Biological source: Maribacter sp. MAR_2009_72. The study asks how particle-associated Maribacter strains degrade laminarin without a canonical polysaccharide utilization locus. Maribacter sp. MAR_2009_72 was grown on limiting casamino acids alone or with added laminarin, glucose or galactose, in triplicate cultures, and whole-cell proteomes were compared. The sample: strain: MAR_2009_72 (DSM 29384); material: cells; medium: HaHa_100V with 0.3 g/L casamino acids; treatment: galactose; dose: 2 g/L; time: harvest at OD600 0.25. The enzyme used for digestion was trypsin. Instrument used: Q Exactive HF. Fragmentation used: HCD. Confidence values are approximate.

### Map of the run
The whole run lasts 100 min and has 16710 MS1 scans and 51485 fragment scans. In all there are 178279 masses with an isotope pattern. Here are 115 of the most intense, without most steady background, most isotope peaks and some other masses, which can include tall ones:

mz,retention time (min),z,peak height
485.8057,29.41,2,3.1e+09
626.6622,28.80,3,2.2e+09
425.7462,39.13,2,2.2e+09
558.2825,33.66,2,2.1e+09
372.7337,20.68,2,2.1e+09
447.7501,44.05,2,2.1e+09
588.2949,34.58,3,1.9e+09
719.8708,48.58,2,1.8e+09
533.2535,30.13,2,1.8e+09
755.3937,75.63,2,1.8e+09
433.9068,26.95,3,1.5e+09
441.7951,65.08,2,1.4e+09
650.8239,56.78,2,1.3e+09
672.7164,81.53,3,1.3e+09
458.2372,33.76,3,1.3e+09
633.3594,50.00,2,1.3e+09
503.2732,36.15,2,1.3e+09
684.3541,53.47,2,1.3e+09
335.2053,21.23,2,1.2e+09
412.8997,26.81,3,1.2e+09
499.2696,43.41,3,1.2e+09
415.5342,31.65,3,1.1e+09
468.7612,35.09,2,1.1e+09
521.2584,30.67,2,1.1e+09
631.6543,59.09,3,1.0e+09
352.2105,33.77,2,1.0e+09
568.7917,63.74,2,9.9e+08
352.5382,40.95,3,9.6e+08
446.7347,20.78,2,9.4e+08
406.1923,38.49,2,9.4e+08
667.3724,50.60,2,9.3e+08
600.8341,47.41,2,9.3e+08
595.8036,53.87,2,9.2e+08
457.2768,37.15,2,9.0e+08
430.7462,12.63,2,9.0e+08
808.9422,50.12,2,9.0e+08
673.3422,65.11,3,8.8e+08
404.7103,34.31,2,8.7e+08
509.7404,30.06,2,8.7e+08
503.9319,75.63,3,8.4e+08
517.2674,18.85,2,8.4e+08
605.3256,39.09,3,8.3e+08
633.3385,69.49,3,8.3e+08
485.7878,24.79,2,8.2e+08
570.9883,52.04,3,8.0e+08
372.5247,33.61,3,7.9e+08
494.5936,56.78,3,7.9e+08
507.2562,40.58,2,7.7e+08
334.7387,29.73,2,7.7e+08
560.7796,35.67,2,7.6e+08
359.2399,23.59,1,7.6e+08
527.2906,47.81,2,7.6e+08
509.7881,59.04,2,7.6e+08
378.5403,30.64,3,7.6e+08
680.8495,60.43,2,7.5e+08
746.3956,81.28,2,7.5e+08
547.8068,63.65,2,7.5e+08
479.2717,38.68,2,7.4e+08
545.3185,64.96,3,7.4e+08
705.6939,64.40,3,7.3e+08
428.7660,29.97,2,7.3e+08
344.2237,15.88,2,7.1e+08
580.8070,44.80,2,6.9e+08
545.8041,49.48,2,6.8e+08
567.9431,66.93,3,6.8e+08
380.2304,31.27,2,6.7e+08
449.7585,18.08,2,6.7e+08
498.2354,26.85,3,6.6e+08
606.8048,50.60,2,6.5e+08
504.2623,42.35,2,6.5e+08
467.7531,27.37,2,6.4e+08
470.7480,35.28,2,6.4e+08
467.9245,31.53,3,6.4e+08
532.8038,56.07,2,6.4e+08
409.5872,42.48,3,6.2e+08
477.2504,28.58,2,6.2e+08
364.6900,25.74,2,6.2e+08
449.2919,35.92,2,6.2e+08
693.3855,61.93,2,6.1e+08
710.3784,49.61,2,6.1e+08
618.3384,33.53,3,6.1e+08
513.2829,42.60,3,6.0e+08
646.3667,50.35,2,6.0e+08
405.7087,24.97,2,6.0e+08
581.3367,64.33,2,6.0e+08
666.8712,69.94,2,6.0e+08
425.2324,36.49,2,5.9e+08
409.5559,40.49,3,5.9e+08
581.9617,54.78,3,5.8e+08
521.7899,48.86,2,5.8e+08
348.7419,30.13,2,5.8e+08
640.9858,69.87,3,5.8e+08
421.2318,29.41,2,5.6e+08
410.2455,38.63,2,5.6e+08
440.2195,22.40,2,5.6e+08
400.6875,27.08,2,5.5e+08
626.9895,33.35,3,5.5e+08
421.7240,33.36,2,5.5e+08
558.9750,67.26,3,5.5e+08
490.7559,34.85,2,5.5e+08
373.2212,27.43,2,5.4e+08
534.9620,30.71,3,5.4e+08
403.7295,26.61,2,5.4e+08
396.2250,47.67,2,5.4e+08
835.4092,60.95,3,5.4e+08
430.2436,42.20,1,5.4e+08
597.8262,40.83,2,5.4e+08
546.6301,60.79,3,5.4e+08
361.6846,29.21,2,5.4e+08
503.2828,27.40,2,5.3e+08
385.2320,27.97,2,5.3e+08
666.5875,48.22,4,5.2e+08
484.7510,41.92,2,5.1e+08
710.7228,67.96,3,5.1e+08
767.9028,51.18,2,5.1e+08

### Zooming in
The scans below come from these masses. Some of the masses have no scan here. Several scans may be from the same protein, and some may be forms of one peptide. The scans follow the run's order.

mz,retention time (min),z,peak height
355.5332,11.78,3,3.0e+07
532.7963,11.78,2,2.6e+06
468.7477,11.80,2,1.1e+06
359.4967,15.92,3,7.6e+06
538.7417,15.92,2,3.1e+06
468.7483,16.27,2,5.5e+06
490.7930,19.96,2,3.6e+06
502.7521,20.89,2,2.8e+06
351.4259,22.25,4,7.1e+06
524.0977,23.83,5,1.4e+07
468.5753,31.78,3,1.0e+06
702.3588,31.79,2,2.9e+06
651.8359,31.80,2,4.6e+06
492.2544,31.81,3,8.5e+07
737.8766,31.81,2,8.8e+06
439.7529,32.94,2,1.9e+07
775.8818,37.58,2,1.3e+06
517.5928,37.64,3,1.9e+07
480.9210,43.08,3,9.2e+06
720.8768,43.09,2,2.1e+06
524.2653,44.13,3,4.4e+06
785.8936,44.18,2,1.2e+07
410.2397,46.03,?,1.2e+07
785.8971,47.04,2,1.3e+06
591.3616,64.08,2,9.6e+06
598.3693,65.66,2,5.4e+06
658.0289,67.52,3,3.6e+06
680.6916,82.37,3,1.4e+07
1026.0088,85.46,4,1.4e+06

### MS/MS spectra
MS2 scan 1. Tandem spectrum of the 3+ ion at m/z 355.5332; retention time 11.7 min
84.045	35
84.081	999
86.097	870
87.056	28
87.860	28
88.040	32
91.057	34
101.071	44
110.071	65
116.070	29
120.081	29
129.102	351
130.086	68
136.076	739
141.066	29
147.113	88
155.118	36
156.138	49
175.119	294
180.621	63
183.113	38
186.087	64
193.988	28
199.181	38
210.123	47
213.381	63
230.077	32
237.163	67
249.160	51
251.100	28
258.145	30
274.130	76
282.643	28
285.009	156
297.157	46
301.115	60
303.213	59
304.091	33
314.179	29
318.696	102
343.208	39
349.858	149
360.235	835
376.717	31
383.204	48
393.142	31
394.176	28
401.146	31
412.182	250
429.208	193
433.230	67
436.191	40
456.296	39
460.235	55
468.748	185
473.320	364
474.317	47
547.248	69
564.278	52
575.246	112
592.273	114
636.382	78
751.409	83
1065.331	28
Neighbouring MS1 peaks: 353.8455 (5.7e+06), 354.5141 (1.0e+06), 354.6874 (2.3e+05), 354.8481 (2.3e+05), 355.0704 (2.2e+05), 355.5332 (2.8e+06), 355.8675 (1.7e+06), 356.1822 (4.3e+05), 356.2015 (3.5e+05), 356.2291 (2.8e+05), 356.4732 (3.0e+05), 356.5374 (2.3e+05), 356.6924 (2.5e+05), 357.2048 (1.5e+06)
Matched peaks:
* 84.081 = imm(K-NH3)
* 86.097 = imm(L/I)
* 87.056 = imm(N)
* 88.040 = imm(D)
* 136.076 = imm(Y)
* 175.119 = y1
* 180.621 = y3^2+
* 183.113 = b2-NH3
* 186.087 = internal AN
* 230.077 = internal ND
* 237.163 = y4^2+
* 297.157 = b3-NH3
* 301.115 = internal AND
* 303.213 = y2
* 314.179 = b3
* 318.696 = y5^2+
* 343.208 = y3-NH3
* 349.858 = p-NH3^3+
* 360.235 = y3
* 393.142 = internal NDY
* 412.182 = b4-NH3
* 429.208 = b4
* 433.230 = y7^2+
* 456.296 = y4-NH3
* 460.235 = y8-NH3^2+
* 468.748 = y8^2+
* 473.320 = y4
* 564.278 = a5
* 575.246 = b5-NH3
* 592.273 = b5
* 636.382 = y5
* 751.409 = y6
Top hit: KANDYLGKR, almost certain
Protein: ATP synthase gamma chain (atpG, A0A1H4L7V5, Maribacter dokdonensis)

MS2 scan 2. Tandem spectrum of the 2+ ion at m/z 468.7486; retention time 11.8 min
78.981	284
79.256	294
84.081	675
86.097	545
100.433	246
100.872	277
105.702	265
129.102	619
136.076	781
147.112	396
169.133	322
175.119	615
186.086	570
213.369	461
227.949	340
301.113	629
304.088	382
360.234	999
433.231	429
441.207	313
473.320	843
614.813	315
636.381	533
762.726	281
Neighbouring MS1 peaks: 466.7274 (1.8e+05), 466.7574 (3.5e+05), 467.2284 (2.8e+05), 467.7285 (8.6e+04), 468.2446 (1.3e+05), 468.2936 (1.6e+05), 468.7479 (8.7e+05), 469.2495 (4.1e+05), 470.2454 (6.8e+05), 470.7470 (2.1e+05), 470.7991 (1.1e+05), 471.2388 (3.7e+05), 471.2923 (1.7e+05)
Compared with scan 1, this peptide measures about 128.10 Da lighter. Shared peaks include that scan's y1, y3, y4, y5 and y7^2+. Moved by the same mass: that scan's b3 to 186.086 (b2 here), b4 to 301.113 (b3 here).
Matched peaks:
* 84.081 = imm(K-NH3)
* 86.097 = imm(L/I)
* 136.076 = imm(Y)
* 175.119 = y1
* 186.086 = b2
* 301.113 = b3
* 360.234 = y3
* 433.231 = y7^2+
* 473.320 = y4
* 636.381 = y5
Top hit: ANDYLGKR, almost certain
Protein: ATP synthase gamma chain (atpG, A0A1H4L7V5, Maribacter dokdonensis)

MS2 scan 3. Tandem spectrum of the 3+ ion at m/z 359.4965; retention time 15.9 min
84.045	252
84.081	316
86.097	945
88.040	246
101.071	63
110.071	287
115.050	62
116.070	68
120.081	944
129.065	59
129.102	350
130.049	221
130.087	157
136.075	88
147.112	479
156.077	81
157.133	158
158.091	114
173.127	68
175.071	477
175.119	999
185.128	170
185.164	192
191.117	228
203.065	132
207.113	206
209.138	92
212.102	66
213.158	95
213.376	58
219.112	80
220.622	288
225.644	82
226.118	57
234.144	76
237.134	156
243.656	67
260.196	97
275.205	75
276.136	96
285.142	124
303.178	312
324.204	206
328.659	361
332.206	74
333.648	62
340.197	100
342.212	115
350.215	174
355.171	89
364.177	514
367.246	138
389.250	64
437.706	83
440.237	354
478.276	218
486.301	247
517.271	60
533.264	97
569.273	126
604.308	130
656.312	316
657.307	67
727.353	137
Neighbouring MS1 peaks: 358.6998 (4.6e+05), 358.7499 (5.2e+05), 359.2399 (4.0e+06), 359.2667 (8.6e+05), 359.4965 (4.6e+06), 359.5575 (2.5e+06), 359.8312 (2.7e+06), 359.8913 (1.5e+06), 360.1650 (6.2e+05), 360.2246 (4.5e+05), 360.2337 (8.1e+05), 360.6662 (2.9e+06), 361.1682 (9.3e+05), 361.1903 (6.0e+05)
Matched peaks:
* 84.045 = imm(E-H2O)
* 88.040 = a1
* 101.071 = internal GA-CO
* 110.071 = imm(H)
* 120.081 = imm(F)
* 129.065 = internal GA
* 158.091 = y1-NH3
* 175.071 = a2
* 175.119 = y1
* 191.117 = internal FA-CO
* 203.065 = b2
* 219.112 = internal FA
* 220.622 = y4^2+
* 276.136 = y5-H2O^2+
* 285.142 = y5^2+
* 303.178 = y3
* 328.659 = y6^2+
* 355.171 = y7-H2O^2+
* 364.177 = y7^2+
* 440.237 = y4
* 569.273 = y5
* 656.312 = y6
* 727.353 = y7
Top hit: DSFASEHGAR, almost certain
Protein: ATP synthase gamma chain (atpG, A0A1H4L7V5, Maribacter dokdonensis)

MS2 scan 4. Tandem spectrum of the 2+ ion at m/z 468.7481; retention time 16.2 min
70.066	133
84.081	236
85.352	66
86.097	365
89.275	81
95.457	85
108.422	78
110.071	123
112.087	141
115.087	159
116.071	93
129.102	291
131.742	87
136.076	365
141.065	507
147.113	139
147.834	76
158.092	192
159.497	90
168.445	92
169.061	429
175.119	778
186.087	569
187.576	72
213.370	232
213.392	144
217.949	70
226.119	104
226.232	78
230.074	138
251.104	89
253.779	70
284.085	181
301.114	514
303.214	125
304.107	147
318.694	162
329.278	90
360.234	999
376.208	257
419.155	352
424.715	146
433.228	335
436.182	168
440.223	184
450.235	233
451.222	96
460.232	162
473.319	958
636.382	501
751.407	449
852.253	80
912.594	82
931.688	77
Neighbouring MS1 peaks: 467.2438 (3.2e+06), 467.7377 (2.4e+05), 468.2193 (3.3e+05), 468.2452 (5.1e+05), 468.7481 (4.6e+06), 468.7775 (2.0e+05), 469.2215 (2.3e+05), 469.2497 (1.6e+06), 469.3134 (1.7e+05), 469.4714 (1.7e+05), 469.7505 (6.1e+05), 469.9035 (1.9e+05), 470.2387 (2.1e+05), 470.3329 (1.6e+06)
The same precursor as scan 2, but 4 min later. Shared peaks include that scan's b2, b3, y1, y3, y4, y5 and y7^2+.
Matched peaks:
* 84.081 = imm(K-NH3)
* 86.097 = imm(L/I)
* 112.087 = imm(R-NH3)
* 136.076 = imm(Y)
* 158.092 = a2
* 169.061 = b2-NH3
* 175.119 = y1
* 186.087 = b2
* 284.085 = b3-NH3
* 301.114 = b3
* 303.214 = y2
* 318.694 = y5^2+
* 360.234 = y3
* 376.208 = y6^2+
* 424.715 = y7-NH3^2+
* 433.228 = y7^2+
* 460.232 = p-NH3^2+
* 473.319 = y4
* 636.382 = y5
* 751.407 = y6
Top hit: ANDYLGKR, almost certain
Protein: ATP synthase gamma chain (atpG, A0A1H4L7V5, Maribacter dokdonensis)

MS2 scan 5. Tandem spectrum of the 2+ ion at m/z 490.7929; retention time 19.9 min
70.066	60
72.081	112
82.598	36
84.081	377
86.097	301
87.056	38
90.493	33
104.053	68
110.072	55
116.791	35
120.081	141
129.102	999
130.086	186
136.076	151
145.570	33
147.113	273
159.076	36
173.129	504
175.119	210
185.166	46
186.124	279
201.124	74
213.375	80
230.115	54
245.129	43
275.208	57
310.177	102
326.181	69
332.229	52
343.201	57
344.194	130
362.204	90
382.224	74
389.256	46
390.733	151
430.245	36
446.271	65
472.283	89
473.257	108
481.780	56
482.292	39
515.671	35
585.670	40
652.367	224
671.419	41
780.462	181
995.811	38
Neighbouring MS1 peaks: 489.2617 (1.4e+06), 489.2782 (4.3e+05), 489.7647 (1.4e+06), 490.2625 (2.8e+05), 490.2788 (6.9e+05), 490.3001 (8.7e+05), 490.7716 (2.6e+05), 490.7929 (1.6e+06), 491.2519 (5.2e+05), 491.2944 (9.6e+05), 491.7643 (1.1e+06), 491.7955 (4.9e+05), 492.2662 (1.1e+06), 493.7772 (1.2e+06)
Matched peaks:
* 84.081 = imm(K-NH3)
* 86.097 = imm(L/I)
* 129.102 = y1-H2O
* 130.086 = y1-NH3
* 136.076 = imm(Y)
* 147.113 = y1
* 173.129 = a2
* 201.124 = b2
* 310.177 = y2
* 343.201 = internal TQL
* 382.224 = y6-NH3^2+
* 390.733 = y6^2+
* 652.367 = y5
* 780.462 = y6
Top hit: SLKTQLYK, highly likely
Protein: ATP synthase gamma chain (atpG, A0A1H4L7V5, Maribacter dokdonensis)

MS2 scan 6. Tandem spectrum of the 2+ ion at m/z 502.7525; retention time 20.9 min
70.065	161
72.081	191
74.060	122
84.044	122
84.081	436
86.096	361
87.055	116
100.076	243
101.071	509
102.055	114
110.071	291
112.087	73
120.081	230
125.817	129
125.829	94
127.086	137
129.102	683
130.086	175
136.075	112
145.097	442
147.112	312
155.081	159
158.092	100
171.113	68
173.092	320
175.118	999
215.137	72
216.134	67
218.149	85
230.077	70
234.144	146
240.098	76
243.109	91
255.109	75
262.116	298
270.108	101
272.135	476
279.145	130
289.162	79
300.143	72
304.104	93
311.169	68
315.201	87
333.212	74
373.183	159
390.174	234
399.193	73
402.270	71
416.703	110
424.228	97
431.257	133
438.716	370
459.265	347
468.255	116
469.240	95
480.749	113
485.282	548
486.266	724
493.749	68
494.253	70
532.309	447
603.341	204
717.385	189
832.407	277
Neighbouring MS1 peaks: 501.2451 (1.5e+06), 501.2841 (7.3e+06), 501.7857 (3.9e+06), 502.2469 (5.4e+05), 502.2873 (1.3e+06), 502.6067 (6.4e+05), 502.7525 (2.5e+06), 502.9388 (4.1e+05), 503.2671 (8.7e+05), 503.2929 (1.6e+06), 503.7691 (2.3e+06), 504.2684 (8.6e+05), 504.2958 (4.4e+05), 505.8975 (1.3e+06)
Matched peaks:
* 74.060 = imm(T)
* 86.096 = imm(L/I)
* 87.055 = imm(N)
* 112.087 = imm(R-NH3)
* 145.097 = a2
* 155.081 = b2-H2O
* 158.092 = y1-NH3
* 173.092 = b2
* 175.118 = y1
* 270.108 = b3-H2O
* 416.703 = y7^2+
* 431.257 = y3
* 493.749 = p-H2O^2+
* 494.253 = p-H2O^2+ M+1
* 532.309 = y4
* 603.341 = y5
* 717.385 = y6
* 832.407 = y7
Top hit: ATDNATE[+14.0157]LR, highly likely
Protein: ATP synthase gamma chain (atpG, A0A1H4L7V5, Maribacter dokdonensis)

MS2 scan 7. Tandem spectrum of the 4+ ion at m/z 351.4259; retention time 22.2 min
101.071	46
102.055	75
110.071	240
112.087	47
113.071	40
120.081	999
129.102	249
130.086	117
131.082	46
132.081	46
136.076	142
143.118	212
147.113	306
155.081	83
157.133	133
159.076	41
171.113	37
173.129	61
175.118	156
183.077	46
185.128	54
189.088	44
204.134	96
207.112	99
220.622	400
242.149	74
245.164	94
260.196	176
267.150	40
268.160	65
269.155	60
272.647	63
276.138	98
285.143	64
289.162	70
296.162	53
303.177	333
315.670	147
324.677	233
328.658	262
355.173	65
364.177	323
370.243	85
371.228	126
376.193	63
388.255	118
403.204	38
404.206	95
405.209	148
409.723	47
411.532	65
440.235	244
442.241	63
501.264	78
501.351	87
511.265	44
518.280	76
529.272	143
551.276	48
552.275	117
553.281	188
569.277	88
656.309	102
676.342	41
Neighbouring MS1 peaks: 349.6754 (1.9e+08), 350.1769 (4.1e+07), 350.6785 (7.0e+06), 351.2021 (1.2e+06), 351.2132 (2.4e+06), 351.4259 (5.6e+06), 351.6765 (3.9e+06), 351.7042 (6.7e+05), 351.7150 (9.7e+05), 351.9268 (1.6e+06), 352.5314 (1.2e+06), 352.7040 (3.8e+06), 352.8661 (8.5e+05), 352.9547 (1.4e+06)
Relative to scan 3, the neutral mass is about 326.21 Da heavier. Shared peaks include that scan's y3, y4, y4^2+, y5, y5^2+, y6, y6^2+ and y7^2+. Shifted by that mass: scan 3's b2 to 529.272 (b5 here).
Matched peaks:
* 102.055 = imm(E)
* 110.071 = imm(H)
* 112.087 = imm(R-NH3)
* 120.081 = imm(F)
* 131.082 = internal AS-CO
* 143.118 = a2
* 159.076 = internal AS
* 171.113 = b2
* 175.118 = y1
* 220.622 = y4^2+
* 276.138 = y5-H2O^2+
* 285.143 = y5^2+
* 303.177 = y3
* 328.658 = y6^2+
* 355.173 = y7-H2O^2+
* 364.177 = y7^2+
* 411.532 = y11^3+
* 440.235 = y4
* 442.241 = b4
* 511.265 = b5-H2O
* 529.272 = b5
* 569.277 = y5
* 656.309 = y6
* 676.342 = b6
Top hit: GIRDSFASEHGAR, almost certain
Protein: ATP synthase gamma chain (atpG, A0A1H4L7V5, Maribacter dokdonensis)

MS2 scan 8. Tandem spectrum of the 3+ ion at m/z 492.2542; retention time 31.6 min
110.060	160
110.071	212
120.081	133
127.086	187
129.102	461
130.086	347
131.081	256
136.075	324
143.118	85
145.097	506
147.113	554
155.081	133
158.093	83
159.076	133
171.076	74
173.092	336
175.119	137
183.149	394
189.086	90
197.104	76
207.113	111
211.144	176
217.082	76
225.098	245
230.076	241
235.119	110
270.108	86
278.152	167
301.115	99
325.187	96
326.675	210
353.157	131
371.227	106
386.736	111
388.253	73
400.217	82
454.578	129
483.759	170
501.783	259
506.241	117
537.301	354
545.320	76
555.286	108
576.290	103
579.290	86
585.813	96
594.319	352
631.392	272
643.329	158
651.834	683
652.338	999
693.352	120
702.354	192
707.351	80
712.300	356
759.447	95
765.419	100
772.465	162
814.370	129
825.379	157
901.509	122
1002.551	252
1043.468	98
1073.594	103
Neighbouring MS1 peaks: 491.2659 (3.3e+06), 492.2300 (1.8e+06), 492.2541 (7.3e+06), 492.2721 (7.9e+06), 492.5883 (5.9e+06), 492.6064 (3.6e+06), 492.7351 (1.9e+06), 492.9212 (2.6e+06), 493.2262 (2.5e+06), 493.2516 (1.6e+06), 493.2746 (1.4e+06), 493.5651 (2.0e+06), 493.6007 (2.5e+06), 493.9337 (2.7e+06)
Relative to scan 6, this peptide measures about 470.25 Da heavier. The peaks in common include scan 6's b2. Shifted by that mass, divided by the ion's charge: that scan's y3 to 901.509 (y7 here), y4 to 1002.551 (y8 here), y5 to 1073.594 (y9 here), y7^2+ to 651.834 (y11^2+ here).
Matched peaks:
* 129.102 = y1-H2O
* 130.086 = y1-NH3
* 145.097 = a2
* 147.113 = y1
* 155.081 = b2-H2O
* 173.092 = b2
* 189.086 = internal TD-CO
* 217.082 = internal TD
* 230.076 = internal DN
* 270.108 = b3-H2O
* 301.115 = internal DNA
* 371.227 = y3-NH3
* 386.736 = y6^2+
* 388.253 = y3
* 501.783 = y8^2+
* 537.301 = y9^2+
* 585.813 = y10-NH3^2+
* 594.319 = y10^2+
* 643.329 = y11-NH3^2+
* 651.834 = y11^2+
* 652.338 = y11^2+ M+1
* 693.352 = y12-H2O^2+
* 702.354 = y12^2+
* 772.465 = y6
* 901.509 = y7
* 1002.551 = y8
* 1073.594 = y9
Top hit: ATDNATELRDQLK, almost certain
Protein: ATP synthase gamma chain (atpG, A0A1H4L7V5, Maribacter dokdonensis)

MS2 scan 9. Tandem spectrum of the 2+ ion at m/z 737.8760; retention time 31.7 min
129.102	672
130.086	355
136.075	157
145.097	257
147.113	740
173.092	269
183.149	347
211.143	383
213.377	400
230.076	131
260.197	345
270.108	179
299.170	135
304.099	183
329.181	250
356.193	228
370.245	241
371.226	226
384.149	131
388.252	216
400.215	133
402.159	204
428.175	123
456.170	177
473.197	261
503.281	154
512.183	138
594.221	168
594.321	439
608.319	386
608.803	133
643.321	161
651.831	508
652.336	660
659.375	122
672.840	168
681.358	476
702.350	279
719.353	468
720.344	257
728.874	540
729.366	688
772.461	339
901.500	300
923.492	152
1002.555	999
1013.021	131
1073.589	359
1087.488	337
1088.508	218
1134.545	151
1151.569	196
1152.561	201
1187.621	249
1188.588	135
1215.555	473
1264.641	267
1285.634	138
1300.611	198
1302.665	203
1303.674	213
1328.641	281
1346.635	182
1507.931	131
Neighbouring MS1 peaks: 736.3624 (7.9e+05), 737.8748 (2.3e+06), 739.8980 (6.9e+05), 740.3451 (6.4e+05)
Same neutral mass as scan 8, in a different charge state and at about the same time. Recurring here: that scan's y3, y6, y7, y8, y9, y10^2+, y11^2+ and y12^2+.
Matched peaks:
* 129.102 = y1-H2O
* 130.086 = y1-NH3
* 145.097 = a2
* 147.113 = y1
* 173.092 = b2
* 230.076 = internal DN
* 260.197 = y2
* 270.108 = b3-H2O
* 370.245 = y3-H2O
* 371.226 = y3-NH3
* 384.149 = b4-H2O
* 388.252 = y3
* 402.159 = b4
* 456.170 = b5-NH3
* 473.197 = b5
* 503.281 = y4
* 594.321 = y10^2+
* 643.321 = y11-NH3^2+
* 651.831 = y11^2+
* 652.336 = y11^2+ M+1
* 659.375 = y5
* 702.350 = y12^2+
* 728.874 = p-H2O^2+
* 729.366 = p-NH3^2+
* 772.461 = y6
* 901.500 = y7
* 1002.555 = y8
* 1073.589 = y9
* 1087.488 = b10
* 1187.621 = y10
* 1215.555 = b11
* 1285.634 = y11-NH3
* 1302.665 = y11
* 1303.674 = y11 M+1
* 1328.641 = b12
Top hit: ATDNATELRDQLK, almost certain
Protein: ATP synthase gamma chain (atpG, A0A1H4L7V5, Maribacter dokdonensis)

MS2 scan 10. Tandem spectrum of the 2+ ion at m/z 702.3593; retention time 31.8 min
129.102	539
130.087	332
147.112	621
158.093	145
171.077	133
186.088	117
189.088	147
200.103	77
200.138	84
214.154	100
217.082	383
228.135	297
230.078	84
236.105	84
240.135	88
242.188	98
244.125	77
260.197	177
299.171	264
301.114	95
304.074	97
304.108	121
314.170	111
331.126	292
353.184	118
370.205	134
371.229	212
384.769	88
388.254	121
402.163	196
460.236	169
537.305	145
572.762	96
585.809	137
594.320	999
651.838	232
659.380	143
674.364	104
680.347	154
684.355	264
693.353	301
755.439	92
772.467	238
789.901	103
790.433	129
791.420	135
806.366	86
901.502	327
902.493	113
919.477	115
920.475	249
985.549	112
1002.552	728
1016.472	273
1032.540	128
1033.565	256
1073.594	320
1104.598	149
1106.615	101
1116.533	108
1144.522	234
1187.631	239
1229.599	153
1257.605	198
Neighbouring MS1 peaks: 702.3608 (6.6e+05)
Relative to scan 9, this peptide measures about 71.03 Da lighter. The two peak together, so the shorter may have broken off the longer in the ion source. Recurring here: scan 9's y5, y6, y7, y8, y9, y10, y10^2+ and y11^2+. Shifted by that mass: scan 9's b4 to 331.126 (b3 here), b5 to 402.163 (b4 here), b10 to 1016.472 (b9 here), b11 to 1144.522 (b10 here), b12 to 1257.605 (b11 here).
Matched peaks:
* 129.102 = y1-H2O
* 130.087 = y1-NH3
* 147.112 = y1
* 158.093 = internal NA-CO
* 186.088 = internal NA
* 189.088 = a2
* 217.082 = b2
* 230.078 = internal DN
* 242.188 = y2-H2O
* 260.197 = y2
* 301.114 = internal DNA
* 331.126 = b3
* 371.229 = y3-NH3
* 388.254 = y3
* 402.163 = b4
* 537.305 = y9^2+
* 572.762 = b10^2+
* 585.809 = y10-NH3^2+
* 594.320 = y10^2+
* 651.838 = y11^2+
* 659.380 = y5
* 693.353 = p-H2O^2+
* 755.439 = y6-NH3
* 772.467 = y6
* 901.502 = y7
* 985.549 = y8-NH3
* 1002.552 = y8
* 1016.472 = b9
* 1073.594 = y9
* 1116.533 = a10
* 1144.522 = b10
* 1187.631 = y10
* 1257.605 = b11
Top hit: TDNATELRDQLK, almost certain
Protein: ATP synthase gamma chain (atpG, A0A1H4L7V5, Maribacter dokdonensis)

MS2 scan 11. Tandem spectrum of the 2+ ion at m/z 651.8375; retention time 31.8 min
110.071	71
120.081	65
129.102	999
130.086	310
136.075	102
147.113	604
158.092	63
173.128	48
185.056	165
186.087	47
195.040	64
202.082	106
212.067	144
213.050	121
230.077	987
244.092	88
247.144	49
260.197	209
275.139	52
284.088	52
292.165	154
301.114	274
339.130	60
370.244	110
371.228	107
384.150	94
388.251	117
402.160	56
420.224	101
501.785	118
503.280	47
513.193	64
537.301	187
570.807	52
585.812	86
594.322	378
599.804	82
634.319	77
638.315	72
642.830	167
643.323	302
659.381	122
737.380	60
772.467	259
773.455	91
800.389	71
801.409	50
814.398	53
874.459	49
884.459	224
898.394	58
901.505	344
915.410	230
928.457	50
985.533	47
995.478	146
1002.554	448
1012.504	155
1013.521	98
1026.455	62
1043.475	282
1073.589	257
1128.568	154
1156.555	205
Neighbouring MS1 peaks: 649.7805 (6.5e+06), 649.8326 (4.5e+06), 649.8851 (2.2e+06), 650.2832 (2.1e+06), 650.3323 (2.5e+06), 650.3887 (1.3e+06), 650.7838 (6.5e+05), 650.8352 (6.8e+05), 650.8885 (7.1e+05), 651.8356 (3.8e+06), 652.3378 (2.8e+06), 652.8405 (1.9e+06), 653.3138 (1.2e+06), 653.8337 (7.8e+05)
Relative to scan 10, this peptide measures about 101.04 Da lighter. The two peak together, so the shorter may have broken off the longer in the ion source. Recurring here: that scan's y3, y5, y6, y7, y8, y9, y9^2+ and y10^2+. Shifted by that mass: scan 10's b3 to 230.077 (b2 here), b4 to 301.114 (b3 here), b9 to 915.410 (b8 here), b10 to 1043.475 (b9 here), b11 to 1156.555 (b10 here).
Matched peaks:
* 129.102 = y1-H2O
* 130.086 = y1-NH3
* 147.113 = y1
* 158.092 = internal NA-CO
* 186.087 = internal NA
* 202.082 = a2
* 212.067 = b2-H2O
* 213.050 = b2-NH3
* 230.077 = b2
* 244.092 = internal DQ
* 260.197 = y2
* 284.088 = b3-NH3
* 301.114 = b3
* 370.244 = y3-H2O
* 371.228 = y3-NH3
* 384.150 = b4-H2O
* 388.251 = y3
* 402.160 = b4
* 501.785 = y8^2+
* 503.280 = y4
* 513.193 = b5-H2O
* 537.301 = y9^2+
* 585.812 = y10-NH3^2+
* 594.322 = y10^2+
* 642.830 = p-H2O^2+
* 643.323 = p-NH3^2+
* 659.381 = y5
* 772.467 = y6
* 800.389 = b7
* 898.394 = b8-NH3
* 901.505 = y7
* 915.410 = b8
* 985.533 = y8-NH3
* 1002.554 = y8
* 1026.455 = b9-NH3
* 1043.475 = b9
* 1073.589 = y9
* 1128.568 = a10
* 1156.555 = b10
Top hit: DNATELRDQLK, almost certain
Protein: ATP synthase gamma chain (atpG, A0A1H4L7V5, Maribacter dokdonensis)

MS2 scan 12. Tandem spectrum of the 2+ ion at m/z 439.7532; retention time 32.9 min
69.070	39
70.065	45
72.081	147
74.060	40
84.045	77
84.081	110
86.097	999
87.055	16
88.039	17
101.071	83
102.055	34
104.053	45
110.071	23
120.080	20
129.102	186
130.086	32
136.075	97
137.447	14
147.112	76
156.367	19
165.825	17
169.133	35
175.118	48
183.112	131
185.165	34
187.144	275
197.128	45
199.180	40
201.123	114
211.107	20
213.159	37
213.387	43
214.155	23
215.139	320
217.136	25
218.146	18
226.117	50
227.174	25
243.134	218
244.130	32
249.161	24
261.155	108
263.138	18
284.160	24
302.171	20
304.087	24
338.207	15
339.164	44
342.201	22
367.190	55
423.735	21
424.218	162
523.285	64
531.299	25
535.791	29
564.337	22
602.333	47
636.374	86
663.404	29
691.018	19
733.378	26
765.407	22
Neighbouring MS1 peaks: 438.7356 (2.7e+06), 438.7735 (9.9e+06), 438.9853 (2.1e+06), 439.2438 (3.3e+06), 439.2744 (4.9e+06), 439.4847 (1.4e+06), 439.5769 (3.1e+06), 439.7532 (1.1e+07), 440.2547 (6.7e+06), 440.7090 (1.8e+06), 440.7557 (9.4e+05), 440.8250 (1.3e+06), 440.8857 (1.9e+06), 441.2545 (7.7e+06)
Matched peaks:
* 72.081 = imm(V)
* 84.045 = imm(E-H2O)
* 84.081 = imm(K-NH3)
* 86.097 = imm(L/I)
* 87.055 = imm(N)
* 102.055 = imm(E)
* 129.102 = y1-H2O
* 130.086 = y1-NH3
* 136.075 = imm(Y)
* 147.112 = y1
* 185.165 = internal IV-CO
* 213.159 = internal IV
* 215.139 = a2
* 243.134 = b2
* 244.130 = y2-NH3
* 261.155 = y2
* 263.138 = internal VY
* 338.207 = b3-H2O
* 342.201 = internal EIV
* 424.218 = y3
* 523.285 = y4
* 636.374 = y5
* 765.407 = y6
Top hit: IEIVYNK, almost certain
Protein: a variant or close relative of ATP synthase gamma chain (atpG, A0A1H4L7V5, Maribacter dokdonensis)

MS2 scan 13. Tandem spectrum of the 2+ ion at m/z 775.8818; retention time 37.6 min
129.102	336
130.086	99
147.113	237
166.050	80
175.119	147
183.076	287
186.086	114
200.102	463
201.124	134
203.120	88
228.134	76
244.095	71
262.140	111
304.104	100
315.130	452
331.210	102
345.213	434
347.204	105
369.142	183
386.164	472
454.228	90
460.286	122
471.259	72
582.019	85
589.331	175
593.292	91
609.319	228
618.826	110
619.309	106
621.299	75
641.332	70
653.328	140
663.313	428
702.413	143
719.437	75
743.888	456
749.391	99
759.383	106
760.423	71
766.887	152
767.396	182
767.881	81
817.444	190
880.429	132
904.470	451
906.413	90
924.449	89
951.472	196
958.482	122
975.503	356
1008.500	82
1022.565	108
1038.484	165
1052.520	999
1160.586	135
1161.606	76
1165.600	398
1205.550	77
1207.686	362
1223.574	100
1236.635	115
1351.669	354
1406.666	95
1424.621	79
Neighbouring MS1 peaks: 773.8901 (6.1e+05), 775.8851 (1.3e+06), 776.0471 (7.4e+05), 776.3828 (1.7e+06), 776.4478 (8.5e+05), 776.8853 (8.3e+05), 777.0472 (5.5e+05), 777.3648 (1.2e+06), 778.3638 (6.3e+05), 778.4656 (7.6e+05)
Matched peaks:
* 129.102 = y1-H2O
* 130.086 = y1-NH3
* 147.113 = y1
* 183.076 = b2-NH3
* 200.102 = b2
* 244.095 = internal QD
* 262.140 = y2
* 315.130 = b3
* 369.142 = b4-NH3
* 386.164 = b4
* 593.292 = y5
* 618.826 = y11^2+
* 653.328 = b7-H2O
* 749.391 = y6
* 766.887 = p-H2O^2+
* 880.429 = y7
* 951.472 = y8
* 958.482 = b9
* 1038.484 = b10-NH3
* 1052.520 = y9
* 1165.600 = y10
* 1236.635 = y11
* 1351.669 = y12
Top hit: AQDAITAMRPYADK, almost certain
Protein: ATP synthase gamma chain (atpG, A0A1H4L7V5, Maribacter dokdonensis)
Likely co-fragmented peptide: VMIHQPM[+15.9949]GGAQGQASDIEITAR [z=3] - y1 175.119, y3 347.204, y4 460.286, y5 589.331, b5 609.319, y6 702.413, y7 817.444, y8 904.470, y9 975.503, y11 1160.586

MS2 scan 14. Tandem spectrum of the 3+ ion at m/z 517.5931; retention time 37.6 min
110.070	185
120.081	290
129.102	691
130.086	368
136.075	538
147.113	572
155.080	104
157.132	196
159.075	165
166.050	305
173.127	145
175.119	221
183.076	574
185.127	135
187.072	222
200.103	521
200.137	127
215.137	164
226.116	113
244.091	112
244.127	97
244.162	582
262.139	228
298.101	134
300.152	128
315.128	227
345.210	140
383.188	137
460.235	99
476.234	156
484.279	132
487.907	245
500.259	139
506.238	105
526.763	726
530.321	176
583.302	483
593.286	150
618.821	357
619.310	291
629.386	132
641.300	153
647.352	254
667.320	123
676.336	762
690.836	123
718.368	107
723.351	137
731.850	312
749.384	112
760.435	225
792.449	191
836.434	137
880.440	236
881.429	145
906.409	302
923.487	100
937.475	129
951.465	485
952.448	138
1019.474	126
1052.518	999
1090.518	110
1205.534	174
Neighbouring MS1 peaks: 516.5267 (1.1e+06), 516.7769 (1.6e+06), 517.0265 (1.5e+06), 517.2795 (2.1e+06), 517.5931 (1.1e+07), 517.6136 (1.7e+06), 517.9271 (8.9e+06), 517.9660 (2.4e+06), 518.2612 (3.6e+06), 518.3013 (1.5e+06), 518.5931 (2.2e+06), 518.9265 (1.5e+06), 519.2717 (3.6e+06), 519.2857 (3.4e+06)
The same neutral mass as scan 13, at another charge and at about the same time. Recurring here: scan 13's y1, y2, y5, y6, y7, y8, y9 and y11^2+.
Matched peaks:
* 129.102 = y1-H2O
* 130.086 = y1-NH3
* 136.075 = imm(Y)
* 147.113 = y1
* 157.132 = internal AI-CO
* 159.075 = internal DA-CO
* 183.076 = b2-NH3
* 185.127 = internal AI
* 187.072 = internal DA
* 200.103 = b2
* 215.137 = internal IT
* 244.091 = internal QD
* 244.127 = y2-H2O
* 262.139 = y2
* 298.101 = b3-NH3
* 300.152 = internal DAI
* 315.128 = b3
* 460.235 = internal TAMR
* 476.234 = y8^2+
* 526.763 = y9^2+
* 583.302 = y10^2+
* 593.286 = y5
* 618.821 = y11^2+
* 676.336 = y12^2+
* 731.850 = y13-NH3^2+
* 749.384 = y6
* 880.440 = y7
* 951.465 = y8
* 1052.518 = y9
Top hit: AQDAITAMRPYADK, almost certain
Protein: ATP synthase gamma chain (atpG, A0A1H4L7V5, Maribacter dokdonensis)

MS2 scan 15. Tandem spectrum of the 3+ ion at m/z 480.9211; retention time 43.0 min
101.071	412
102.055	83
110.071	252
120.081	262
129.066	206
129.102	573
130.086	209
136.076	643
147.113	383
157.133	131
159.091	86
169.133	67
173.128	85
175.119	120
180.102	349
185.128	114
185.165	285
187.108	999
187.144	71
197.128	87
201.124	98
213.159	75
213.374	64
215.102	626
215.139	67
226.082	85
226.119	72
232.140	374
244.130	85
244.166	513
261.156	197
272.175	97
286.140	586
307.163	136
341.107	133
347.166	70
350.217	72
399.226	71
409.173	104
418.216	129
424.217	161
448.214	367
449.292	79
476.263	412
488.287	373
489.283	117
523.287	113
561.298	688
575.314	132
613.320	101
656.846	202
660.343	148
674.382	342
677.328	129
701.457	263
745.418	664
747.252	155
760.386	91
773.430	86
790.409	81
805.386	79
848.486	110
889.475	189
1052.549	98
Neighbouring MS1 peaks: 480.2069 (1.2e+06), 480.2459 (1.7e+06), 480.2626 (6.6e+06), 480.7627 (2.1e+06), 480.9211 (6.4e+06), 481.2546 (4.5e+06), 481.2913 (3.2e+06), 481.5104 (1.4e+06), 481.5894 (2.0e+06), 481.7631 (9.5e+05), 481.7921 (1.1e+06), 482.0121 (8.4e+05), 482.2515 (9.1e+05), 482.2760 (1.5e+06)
Compared with scan 12, this peptide measures about 562.25 Da heavier. Shared peaks include that scan's y1, y2, y3 and y4. Shifted by that mass: that scan's b2 to 805.386 (b7 here).
Matched peaks:
* 101.071 = a2
* 102.055 = imm(E)
* 129.066 = b2
* 129.102 = y1-H2O
* 130.086 = y1-NH3
* 136.076 = imm(Y)
* 147.113 = y1
* 244.130 = y2-NH3
* 261.156 = y2
* 424.217 = y3
* 523.287 = y4
* 575.314 = y9^2+
* 656.846 = y10^2+
* 805.386 = b7
Top hit: GAYDRIEIVYNK, almost certain
Protein: a variant or close relative of ATP synthase gamma chain (atpG, A0A1H4L7V5, Maribacter dokdonensis)

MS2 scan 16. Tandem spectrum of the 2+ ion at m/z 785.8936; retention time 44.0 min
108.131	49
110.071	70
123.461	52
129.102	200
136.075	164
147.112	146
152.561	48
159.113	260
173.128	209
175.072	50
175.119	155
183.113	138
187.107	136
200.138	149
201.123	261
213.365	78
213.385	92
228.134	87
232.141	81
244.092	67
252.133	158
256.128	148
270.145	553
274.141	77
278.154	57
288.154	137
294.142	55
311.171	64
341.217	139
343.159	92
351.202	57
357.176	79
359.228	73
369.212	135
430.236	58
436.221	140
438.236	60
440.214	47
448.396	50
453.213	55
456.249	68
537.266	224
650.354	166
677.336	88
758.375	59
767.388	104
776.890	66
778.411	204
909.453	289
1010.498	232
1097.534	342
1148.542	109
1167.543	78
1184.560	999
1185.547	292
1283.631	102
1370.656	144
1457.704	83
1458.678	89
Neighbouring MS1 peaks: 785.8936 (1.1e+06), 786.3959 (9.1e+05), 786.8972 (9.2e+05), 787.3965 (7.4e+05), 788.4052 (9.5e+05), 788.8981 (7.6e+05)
Matched peaks:
* 129.102 = y1-H2O
* 147.112 = y1
* 159.113 = internal SV-CO
* 173.128 = a2
* 175.072 = internal SS
* 183.113 = b2-H2O
* 187.107 = internal SV
* 201.123 = b2
* 256.128 = internal SSV-H2O
* 270.145 = b3-H2O
* 274.141 = internal SSV
* 278.154 = y2
* 288.154 = b3
* 369.212 = b4-H2O
* 436.221 = y4
* 456.249 = b5-H2O
* 537.266 = y5
* 650.354 = y6
* 776.890 = p-H2O^2+
* 778.411 = y7
* 909.453 = y8
* 1010.498 = y9
* 1097.534 = y10
* 1167.543 = y11-NH3
* 1184.560 = y11
* 1283.631 = y12
* 1370.656 = y13
* 1457.704 = y14
Top hit: ISSVSSTMQITSAMK, almost certain
Protein: ATP synthase gamma chain (atpG, A0A1H4L7V5, Maribacter dokdonensis)

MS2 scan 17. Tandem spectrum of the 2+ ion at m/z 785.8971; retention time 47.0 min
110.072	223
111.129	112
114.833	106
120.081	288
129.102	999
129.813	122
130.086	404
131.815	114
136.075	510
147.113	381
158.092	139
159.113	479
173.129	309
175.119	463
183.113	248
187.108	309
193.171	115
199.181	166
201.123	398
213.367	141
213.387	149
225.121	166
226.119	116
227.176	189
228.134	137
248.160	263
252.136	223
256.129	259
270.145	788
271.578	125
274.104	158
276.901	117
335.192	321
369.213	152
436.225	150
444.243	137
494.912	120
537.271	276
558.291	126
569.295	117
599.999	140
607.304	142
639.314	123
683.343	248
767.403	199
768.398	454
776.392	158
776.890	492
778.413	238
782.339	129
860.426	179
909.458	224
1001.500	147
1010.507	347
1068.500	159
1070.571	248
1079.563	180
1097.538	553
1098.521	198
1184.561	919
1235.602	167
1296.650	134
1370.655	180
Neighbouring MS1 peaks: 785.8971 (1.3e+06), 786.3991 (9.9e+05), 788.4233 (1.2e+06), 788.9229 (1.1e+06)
The same precursor as scan 16, but 3 min later. Shared peaks include that scan's y4, y5, y7, y8, y9, y10, y11 and y13.
Matched peaks:
* 129.102 = y1-H2O
* 130.086 = y1-NH3
* 147.113 = y1
* 173.129 = a2
* 183.113 = b2-H2O
* 201.123 = b2
* 270.145 = b3-H2O
* 369.213 = b4-H2O
* 436.225 = y4
* 537.271 = y5
* 776.890 = p-H2O^2+
* 778.413 = y7
* 909.458 = y8
* 1010.507 = y9
* 1097.538 = y10
* 1184.561 = y11
* 1370.655 = y13
Top hit: ISSVSSTMQITSAMK, almost certain
Protein: ATP synthase gamma chain (atpG, A0A1H4L7V5, Maribacter dokdonensis)

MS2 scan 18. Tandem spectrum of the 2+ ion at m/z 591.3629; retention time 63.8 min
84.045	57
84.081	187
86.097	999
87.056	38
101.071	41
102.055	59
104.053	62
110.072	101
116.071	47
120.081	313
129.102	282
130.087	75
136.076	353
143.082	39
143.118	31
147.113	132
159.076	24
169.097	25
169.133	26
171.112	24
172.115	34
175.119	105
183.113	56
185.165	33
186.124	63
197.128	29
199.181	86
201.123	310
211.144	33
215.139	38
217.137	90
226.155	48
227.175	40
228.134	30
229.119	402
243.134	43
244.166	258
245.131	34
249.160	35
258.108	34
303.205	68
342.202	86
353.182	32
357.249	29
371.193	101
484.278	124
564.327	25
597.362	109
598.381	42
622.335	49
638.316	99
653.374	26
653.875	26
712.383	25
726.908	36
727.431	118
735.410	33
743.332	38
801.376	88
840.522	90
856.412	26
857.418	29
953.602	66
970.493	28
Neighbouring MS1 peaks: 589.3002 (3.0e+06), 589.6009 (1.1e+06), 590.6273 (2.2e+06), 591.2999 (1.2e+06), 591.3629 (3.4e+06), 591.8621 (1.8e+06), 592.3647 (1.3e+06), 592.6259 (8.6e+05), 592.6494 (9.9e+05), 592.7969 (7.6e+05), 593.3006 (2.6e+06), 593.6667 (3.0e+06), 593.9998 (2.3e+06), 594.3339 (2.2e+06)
Matched peaks:
* 84.045 = imm(E-H2O)
* 84.081 = imm(K-NH3)
* 86.097 = imm(L/I)
* 101.071 = imm(Q)
* 102.055 = imm(E)
* 129.102 = y1-H2O
* 130.087 = y1-NH3
* 147.113 = y1
* 199.181 = internal II-CO
* 201.123 = a2
* 211.144 = internal IP
* 215.139 = internal EI-CO
* 226.155 = y2-H2O
* 227.175 = internal II
* 229.119 = b2
* 243.134 = internal EI
* 244.166 = y2
* 258.108 = internal EQ
* 342.202 = b3
* 353.182 = internal IEQ-H2O
* 357.249 = y3
* 371.193 = internal IEQ
* 484.278 = internal IIEQ
* 712.383 = b6
* 727.431 = y6
* 840.522 = y7
* 953.602 = y8
Top hit: VEIIEQLIPK, almost certain
Protein: ATP synthase gamma chain (atpG, A0A1H4L7V5, Maribacter dokdonensis)

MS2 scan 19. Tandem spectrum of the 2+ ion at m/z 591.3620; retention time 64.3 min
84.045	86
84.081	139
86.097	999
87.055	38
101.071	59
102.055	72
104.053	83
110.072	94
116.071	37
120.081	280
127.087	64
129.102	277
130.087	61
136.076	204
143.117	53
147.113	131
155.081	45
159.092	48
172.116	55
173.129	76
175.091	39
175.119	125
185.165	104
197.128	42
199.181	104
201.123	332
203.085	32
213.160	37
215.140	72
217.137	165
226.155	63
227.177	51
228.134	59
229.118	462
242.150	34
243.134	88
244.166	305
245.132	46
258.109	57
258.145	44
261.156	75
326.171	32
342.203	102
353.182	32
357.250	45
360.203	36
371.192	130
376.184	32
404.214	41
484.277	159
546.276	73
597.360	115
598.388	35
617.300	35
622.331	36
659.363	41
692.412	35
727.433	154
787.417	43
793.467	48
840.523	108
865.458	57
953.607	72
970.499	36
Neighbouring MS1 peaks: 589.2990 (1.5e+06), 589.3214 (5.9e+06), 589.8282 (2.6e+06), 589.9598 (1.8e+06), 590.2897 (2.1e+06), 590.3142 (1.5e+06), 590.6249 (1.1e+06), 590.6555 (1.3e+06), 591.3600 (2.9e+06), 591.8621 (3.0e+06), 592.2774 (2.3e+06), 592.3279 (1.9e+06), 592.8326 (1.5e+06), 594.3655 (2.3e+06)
Same precursor as scan 18. Shared peaks include that scan's b2, b3, y1, y2, y3, y6, y7 and y8.
Matched peaks:
* 84.045 = imm(E-H2O)
* 84.081 = imm(K-NH3)
* 86.097 = imm(L/I)
* 101.071 = imm(Q)
* 102.055 = imm(E)
* 129.102 = y1-H2O
* 130.087 = y1-NH3
* 147.113 = y1
* 199.181 = internal II-CO
* 201.123 = a2
* 215.140 = internal EI-CO
* 226.155 = y2-H2O
* 227.177 = internal II
* 229.118 = b2
* 242.150 = internal QL
* 243.134 = internal EI
* 244.166 = y2
* 258.109 = internal EQ
* 342.203 = b3
* 353.182 = internal IEQ-H2O
* 357.250 = y3
* 371.192 = internal IEQ
* 484.277 = internal IIEQ
* 598.388 = y5
* 727.433 = y6
* 840.523 = y7
* 953.607 = y8
Top hit: VEIIEQLIPK, almost certain
Protein: ATP synthase gamma chain (atpG, A0A1H4L7V5, Maribacter dokdonensis)

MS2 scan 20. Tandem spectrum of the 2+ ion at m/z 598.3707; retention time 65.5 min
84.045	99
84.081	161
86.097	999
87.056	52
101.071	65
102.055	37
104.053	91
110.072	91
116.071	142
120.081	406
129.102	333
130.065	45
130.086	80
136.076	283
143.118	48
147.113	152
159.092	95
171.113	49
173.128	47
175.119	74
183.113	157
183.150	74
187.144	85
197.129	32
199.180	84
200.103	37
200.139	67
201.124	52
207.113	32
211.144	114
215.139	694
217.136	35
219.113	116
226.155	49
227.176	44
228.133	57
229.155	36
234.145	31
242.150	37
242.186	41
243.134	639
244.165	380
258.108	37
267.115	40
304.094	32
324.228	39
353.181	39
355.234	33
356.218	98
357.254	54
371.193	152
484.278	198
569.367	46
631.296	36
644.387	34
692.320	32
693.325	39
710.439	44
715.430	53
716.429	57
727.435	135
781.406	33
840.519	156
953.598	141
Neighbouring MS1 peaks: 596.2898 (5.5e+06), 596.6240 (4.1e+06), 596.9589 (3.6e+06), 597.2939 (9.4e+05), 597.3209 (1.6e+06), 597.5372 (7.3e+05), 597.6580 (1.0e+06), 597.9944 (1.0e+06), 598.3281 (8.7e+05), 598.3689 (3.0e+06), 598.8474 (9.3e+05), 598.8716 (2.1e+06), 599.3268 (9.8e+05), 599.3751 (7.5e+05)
Against scan 18, this peptide measures about 14.02 Da heavier. Shared peaks include that scan's y1, y2, y3, y6, y7 and y8. Moved by the same mass: scan 18's b2 to 243.134, b3 to 356.218.
Matched peaks:
* 84.045 = imm(E-H2O)
* 84.081 = imm(K-NH3)
* 86.097 = imm(L/I)
* 101.071 = imm(Q)
* 102.055 = imm(E)
* 129.102 = y1-H2O
* 130.086 = y1-NH3
* 147.113 = y1
* 183.150 = internal IP-CO
* 199.180 = internal II-CO
* 211.144 = internal IP
* 215.139 = a2
* 226.155 = y2-H2O
* 227.176 = internal II
* 242.150 = internal QL
* 243.134 = b2
* 244.165 = y2
* 258.108 = internal EQ
* 324.228 = internal LIP
* 353.181 = internal IEQ-H2O
* 355.234 = internal QLI
* 356.218 = b3
* 357.254 = y3
* 371.193 = internal IEQ
* 484.278 = internal IIEQ
* 727.435 = y6
* 840.519 = y7
* 953.598 = y8
Top hit: VE[+14.0157]IIEQLIPK, highly likely
Protein: ATP synthase gamma chain (atpG, A0A1H4L7V5, Maribacter dokdonensis)

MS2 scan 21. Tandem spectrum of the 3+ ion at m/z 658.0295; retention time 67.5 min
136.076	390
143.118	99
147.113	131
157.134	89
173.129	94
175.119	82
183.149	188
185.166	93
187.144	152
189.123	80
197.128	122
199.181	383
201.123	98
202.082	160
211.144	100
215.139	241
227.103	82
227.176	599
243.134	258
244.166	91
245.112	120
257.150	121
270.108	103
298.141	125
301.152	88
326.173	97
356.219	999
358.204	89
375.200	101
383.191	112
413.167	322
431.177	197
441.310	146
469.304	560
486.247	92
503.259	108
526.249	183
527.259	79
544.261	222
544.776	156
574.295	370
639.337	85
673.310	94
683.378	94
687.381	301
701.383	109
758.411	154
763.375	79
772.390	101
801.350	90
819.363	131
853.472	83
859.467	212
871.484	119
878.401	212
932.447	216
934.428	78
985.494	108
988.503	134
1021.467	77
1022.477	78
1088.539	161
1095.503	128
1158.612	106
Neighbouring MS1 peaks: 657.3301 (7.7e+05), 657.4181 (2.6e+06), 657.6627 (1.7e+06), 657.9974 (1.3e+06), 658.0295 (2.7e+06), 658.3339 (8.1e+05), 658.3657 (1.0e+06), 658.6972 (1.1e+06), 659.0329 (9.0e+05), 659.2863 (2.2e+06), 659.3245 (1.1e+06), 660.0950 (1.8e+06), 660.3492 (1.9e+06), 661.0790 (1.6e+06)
Matched peaks:
* 147.113 = y1
* 187.144 = a2
* 197.128 = b2-H2O
* 215.139 = b2
* 244.166 = a3
* 375.200 = y3
* 486.247 = y9-NH3^2+
* 503.259 = y4
* 574.295 = y5
* 683.378 = b8-H2O
* 687.381 = y6
* 701.383 = b8
* 758.411 = y7
* 853.472 = b10-H2O
* 859.467 = y8
* 871.484 = b10
* 988.503 = y9
* 1158.612 = y11
Top hit: ITGSAASLLGLETALAQNNK, almost certain

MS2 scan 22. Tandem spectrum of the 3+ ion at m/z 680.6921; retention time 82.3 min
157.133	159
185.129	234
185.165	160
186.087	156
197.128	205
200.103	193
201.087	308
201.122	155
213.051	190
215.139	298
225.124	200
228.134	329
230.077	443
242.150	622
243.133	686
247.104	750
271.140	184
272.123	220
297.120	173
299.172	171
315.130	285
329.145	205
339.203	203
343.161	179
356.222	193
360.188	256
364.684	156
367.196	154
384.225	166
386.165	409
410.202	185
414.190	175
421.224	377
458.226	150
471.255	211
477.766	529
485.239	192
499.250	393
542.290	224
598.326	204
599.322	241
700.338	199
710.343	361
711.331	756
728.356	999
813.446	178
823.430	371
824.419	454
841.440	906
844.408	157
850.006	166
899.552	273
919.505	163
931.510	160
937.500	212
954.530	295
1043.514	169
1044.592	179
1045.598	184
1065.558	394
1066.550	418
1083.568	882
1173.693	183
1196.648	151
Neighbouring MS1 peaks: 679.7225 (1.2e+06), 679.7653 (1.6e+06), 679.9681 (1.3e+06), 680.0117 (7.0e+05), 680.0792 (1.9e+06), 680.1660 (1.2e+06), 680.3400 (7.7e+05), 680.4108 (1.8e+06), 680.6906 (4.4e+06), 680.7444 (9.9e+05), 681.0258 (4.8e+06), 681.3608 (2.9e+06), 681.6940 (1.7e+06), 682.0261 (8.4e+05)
Matched peaks:
* 157.133 = internal AI-CO
* 185.129 = internal AI
* 186.087 = internal GGA
* 197.128 = internal IT-H2O
* 200.103 = b2
* 201.087 = internal AE
* 215.139 = internal IT
* 225.124 = internal EI-H2O
* 228.134 = internal LN
* 230.077 = y2-NH3
* 243.133 = internal EI
* 247.104 = y2
* 271.140 = b3
* 272.123 = internal AEA
* 299.172 = internal ALN
* 315.130 = internal GGAE
* 329.145 = internal GAEA
* 343.161 = y3-NH3
* 360.188 = y3
* 367.196 = b4-NH3
* 384.225 = b4
* 458.226 = internal ITNE
* 599.322 = b6
* 710.343 = b7-H2O
* 711.331 = b7-NH3
* 728.356 = b7
* 813.446 = a8
* 823.430 = b8-H2O
* 824.419 = b8-NH3
* 841.440 = b8
* 844.408 = y9
* 937.500 = b9-NH3
* 954.530 = b9
* 1065.558 = b10-H2O
* 1066.550 = b10-NH3
* 1083.568 = b10
* 1196.648 = b11
Top hit: QAAITNEILEIVGGAEALNN, almost certain
Protein: ATP synthase gamma chain (atpG, A0A1H4L7V5, Maribacter dokdonensis)

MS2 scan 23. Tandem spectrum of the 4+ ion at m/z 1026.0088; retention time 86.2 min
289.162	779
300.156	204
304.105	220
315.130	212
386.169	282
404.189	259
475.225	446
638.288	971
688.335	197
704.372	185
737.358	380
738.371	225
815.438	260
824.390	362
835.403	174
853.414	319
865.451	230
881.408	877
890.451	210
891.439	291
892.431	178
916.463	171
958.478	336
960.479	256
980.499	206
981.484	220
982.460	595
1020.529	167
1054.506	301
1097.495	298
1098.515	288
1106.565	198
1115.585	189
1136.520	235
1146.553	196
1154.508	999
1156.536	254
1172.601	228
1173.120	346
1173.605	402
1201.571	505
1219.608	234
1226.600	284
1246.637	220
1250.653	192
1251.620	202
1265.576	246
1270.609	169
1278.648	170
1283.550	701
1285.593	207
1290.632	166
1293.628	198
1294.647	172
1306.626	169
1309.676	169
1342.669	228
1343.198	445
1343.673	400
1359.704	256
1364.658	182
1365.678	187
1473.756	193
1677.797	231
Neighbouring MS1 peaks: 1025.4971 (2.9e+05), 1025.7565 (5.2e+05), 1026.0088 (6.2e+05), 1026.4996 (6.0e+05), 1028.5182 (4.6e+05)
Matched peaks:
* 289.162 = y2
* 300.156 = internal DAI
* 315.130 = b3
* 386.169 = b4
* 404.189 = y3
* 475.225 = y4
* 638.288 = y5
* 737.358 = y6
* 824.390 = y7
* 881.408 = y8
* 1054.506 = b10-NH3
* 1343.673 = y37^3+
* 1359.704 = b25^2+
Top hit: AQDAITAM[+15.9949]RPYADKLTELLQNLSASLEGDSGSVYADNR selected as M+1, highly likely
Protein: ATP synthase gamma chain (atpG, A0A1H4L7V5, Maribacter dokdonensis)

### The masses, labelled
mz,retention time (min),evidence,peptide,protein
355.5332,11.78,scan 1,KANDYLGKR,atpG
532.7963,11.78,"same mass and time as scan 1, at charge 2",KANDYLGKR,atpG
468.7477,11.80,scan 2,ANDYLGKR,atpG
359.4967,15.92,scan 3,DSFASEHGAR,atpG
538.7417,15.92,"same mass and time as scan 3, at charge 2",DSFASEHGAR,atpG
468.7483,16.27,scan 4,ANDYLGKR,atpG
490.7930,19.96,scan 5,SLKTQLYK,atpG
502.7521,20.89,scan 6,ATDNATE[+14.0157]LR,atpG
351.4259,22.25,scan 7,GIRDSFASEHGAR,atpG
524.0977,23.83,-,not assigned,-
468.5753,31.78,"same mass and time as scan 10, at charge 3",TDNATELRDQLK,atpG
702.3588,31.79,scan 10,TDNATELRDQLK,atpG
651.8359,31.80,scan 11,DNATELRDQLK,atpG
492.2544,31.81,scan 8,ATDNATELRDQLK,atpG
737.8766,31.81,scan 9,ATDNATELRDQLK,atpG
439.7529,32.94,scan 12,IEIVYNK,a variant or close relative of atpG
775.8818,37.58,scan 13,AQDAITAMRPYADK,atpG
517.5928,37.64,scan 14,AQDAITAMRPYADK,atpG
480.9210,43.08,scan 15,GAYDRIEIVYNK,a variant or close relative of atpG
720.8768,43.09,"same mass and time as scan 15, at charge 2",GAYDRIEIVYNK,a variant or close relative of atpG
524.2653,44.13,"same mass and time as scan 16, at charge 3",ISSVSSTMQITSAMK,atpG
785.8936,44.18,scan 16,ISSVSSTMQITSAMK,atpG
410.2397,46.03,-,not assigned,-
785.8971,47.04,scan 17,ISSVSSTMQITSAMK,atpG
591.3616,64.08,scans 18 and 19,VEIIEQLIPK,atpG
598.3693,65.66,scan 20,VE[+14.0157]IIEQLIPK,atpG
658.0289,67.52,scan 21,ITGSAASLLGLETALAQNNK,-
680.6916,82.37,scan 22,QAAITNEILEIVGGAEALNN,atpG
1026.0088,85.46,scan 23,AQDAITAM[+15.9949]RPYADKLTELLQNLSASLEGDSGSVYADNR selected as M+1,atpG

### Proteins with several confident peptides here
- Scans 1, 2, 3, 4, 5, 6, 7, 8, 9, 10, 11, 12, 13, 14, 15, 16, 17, 18, 19, 20, 22 and 23: 16 peptides of ATP synthase gamma chain (atpG, A0A1H4L7V5, Maribacter dokdonensis) or of its close relatives.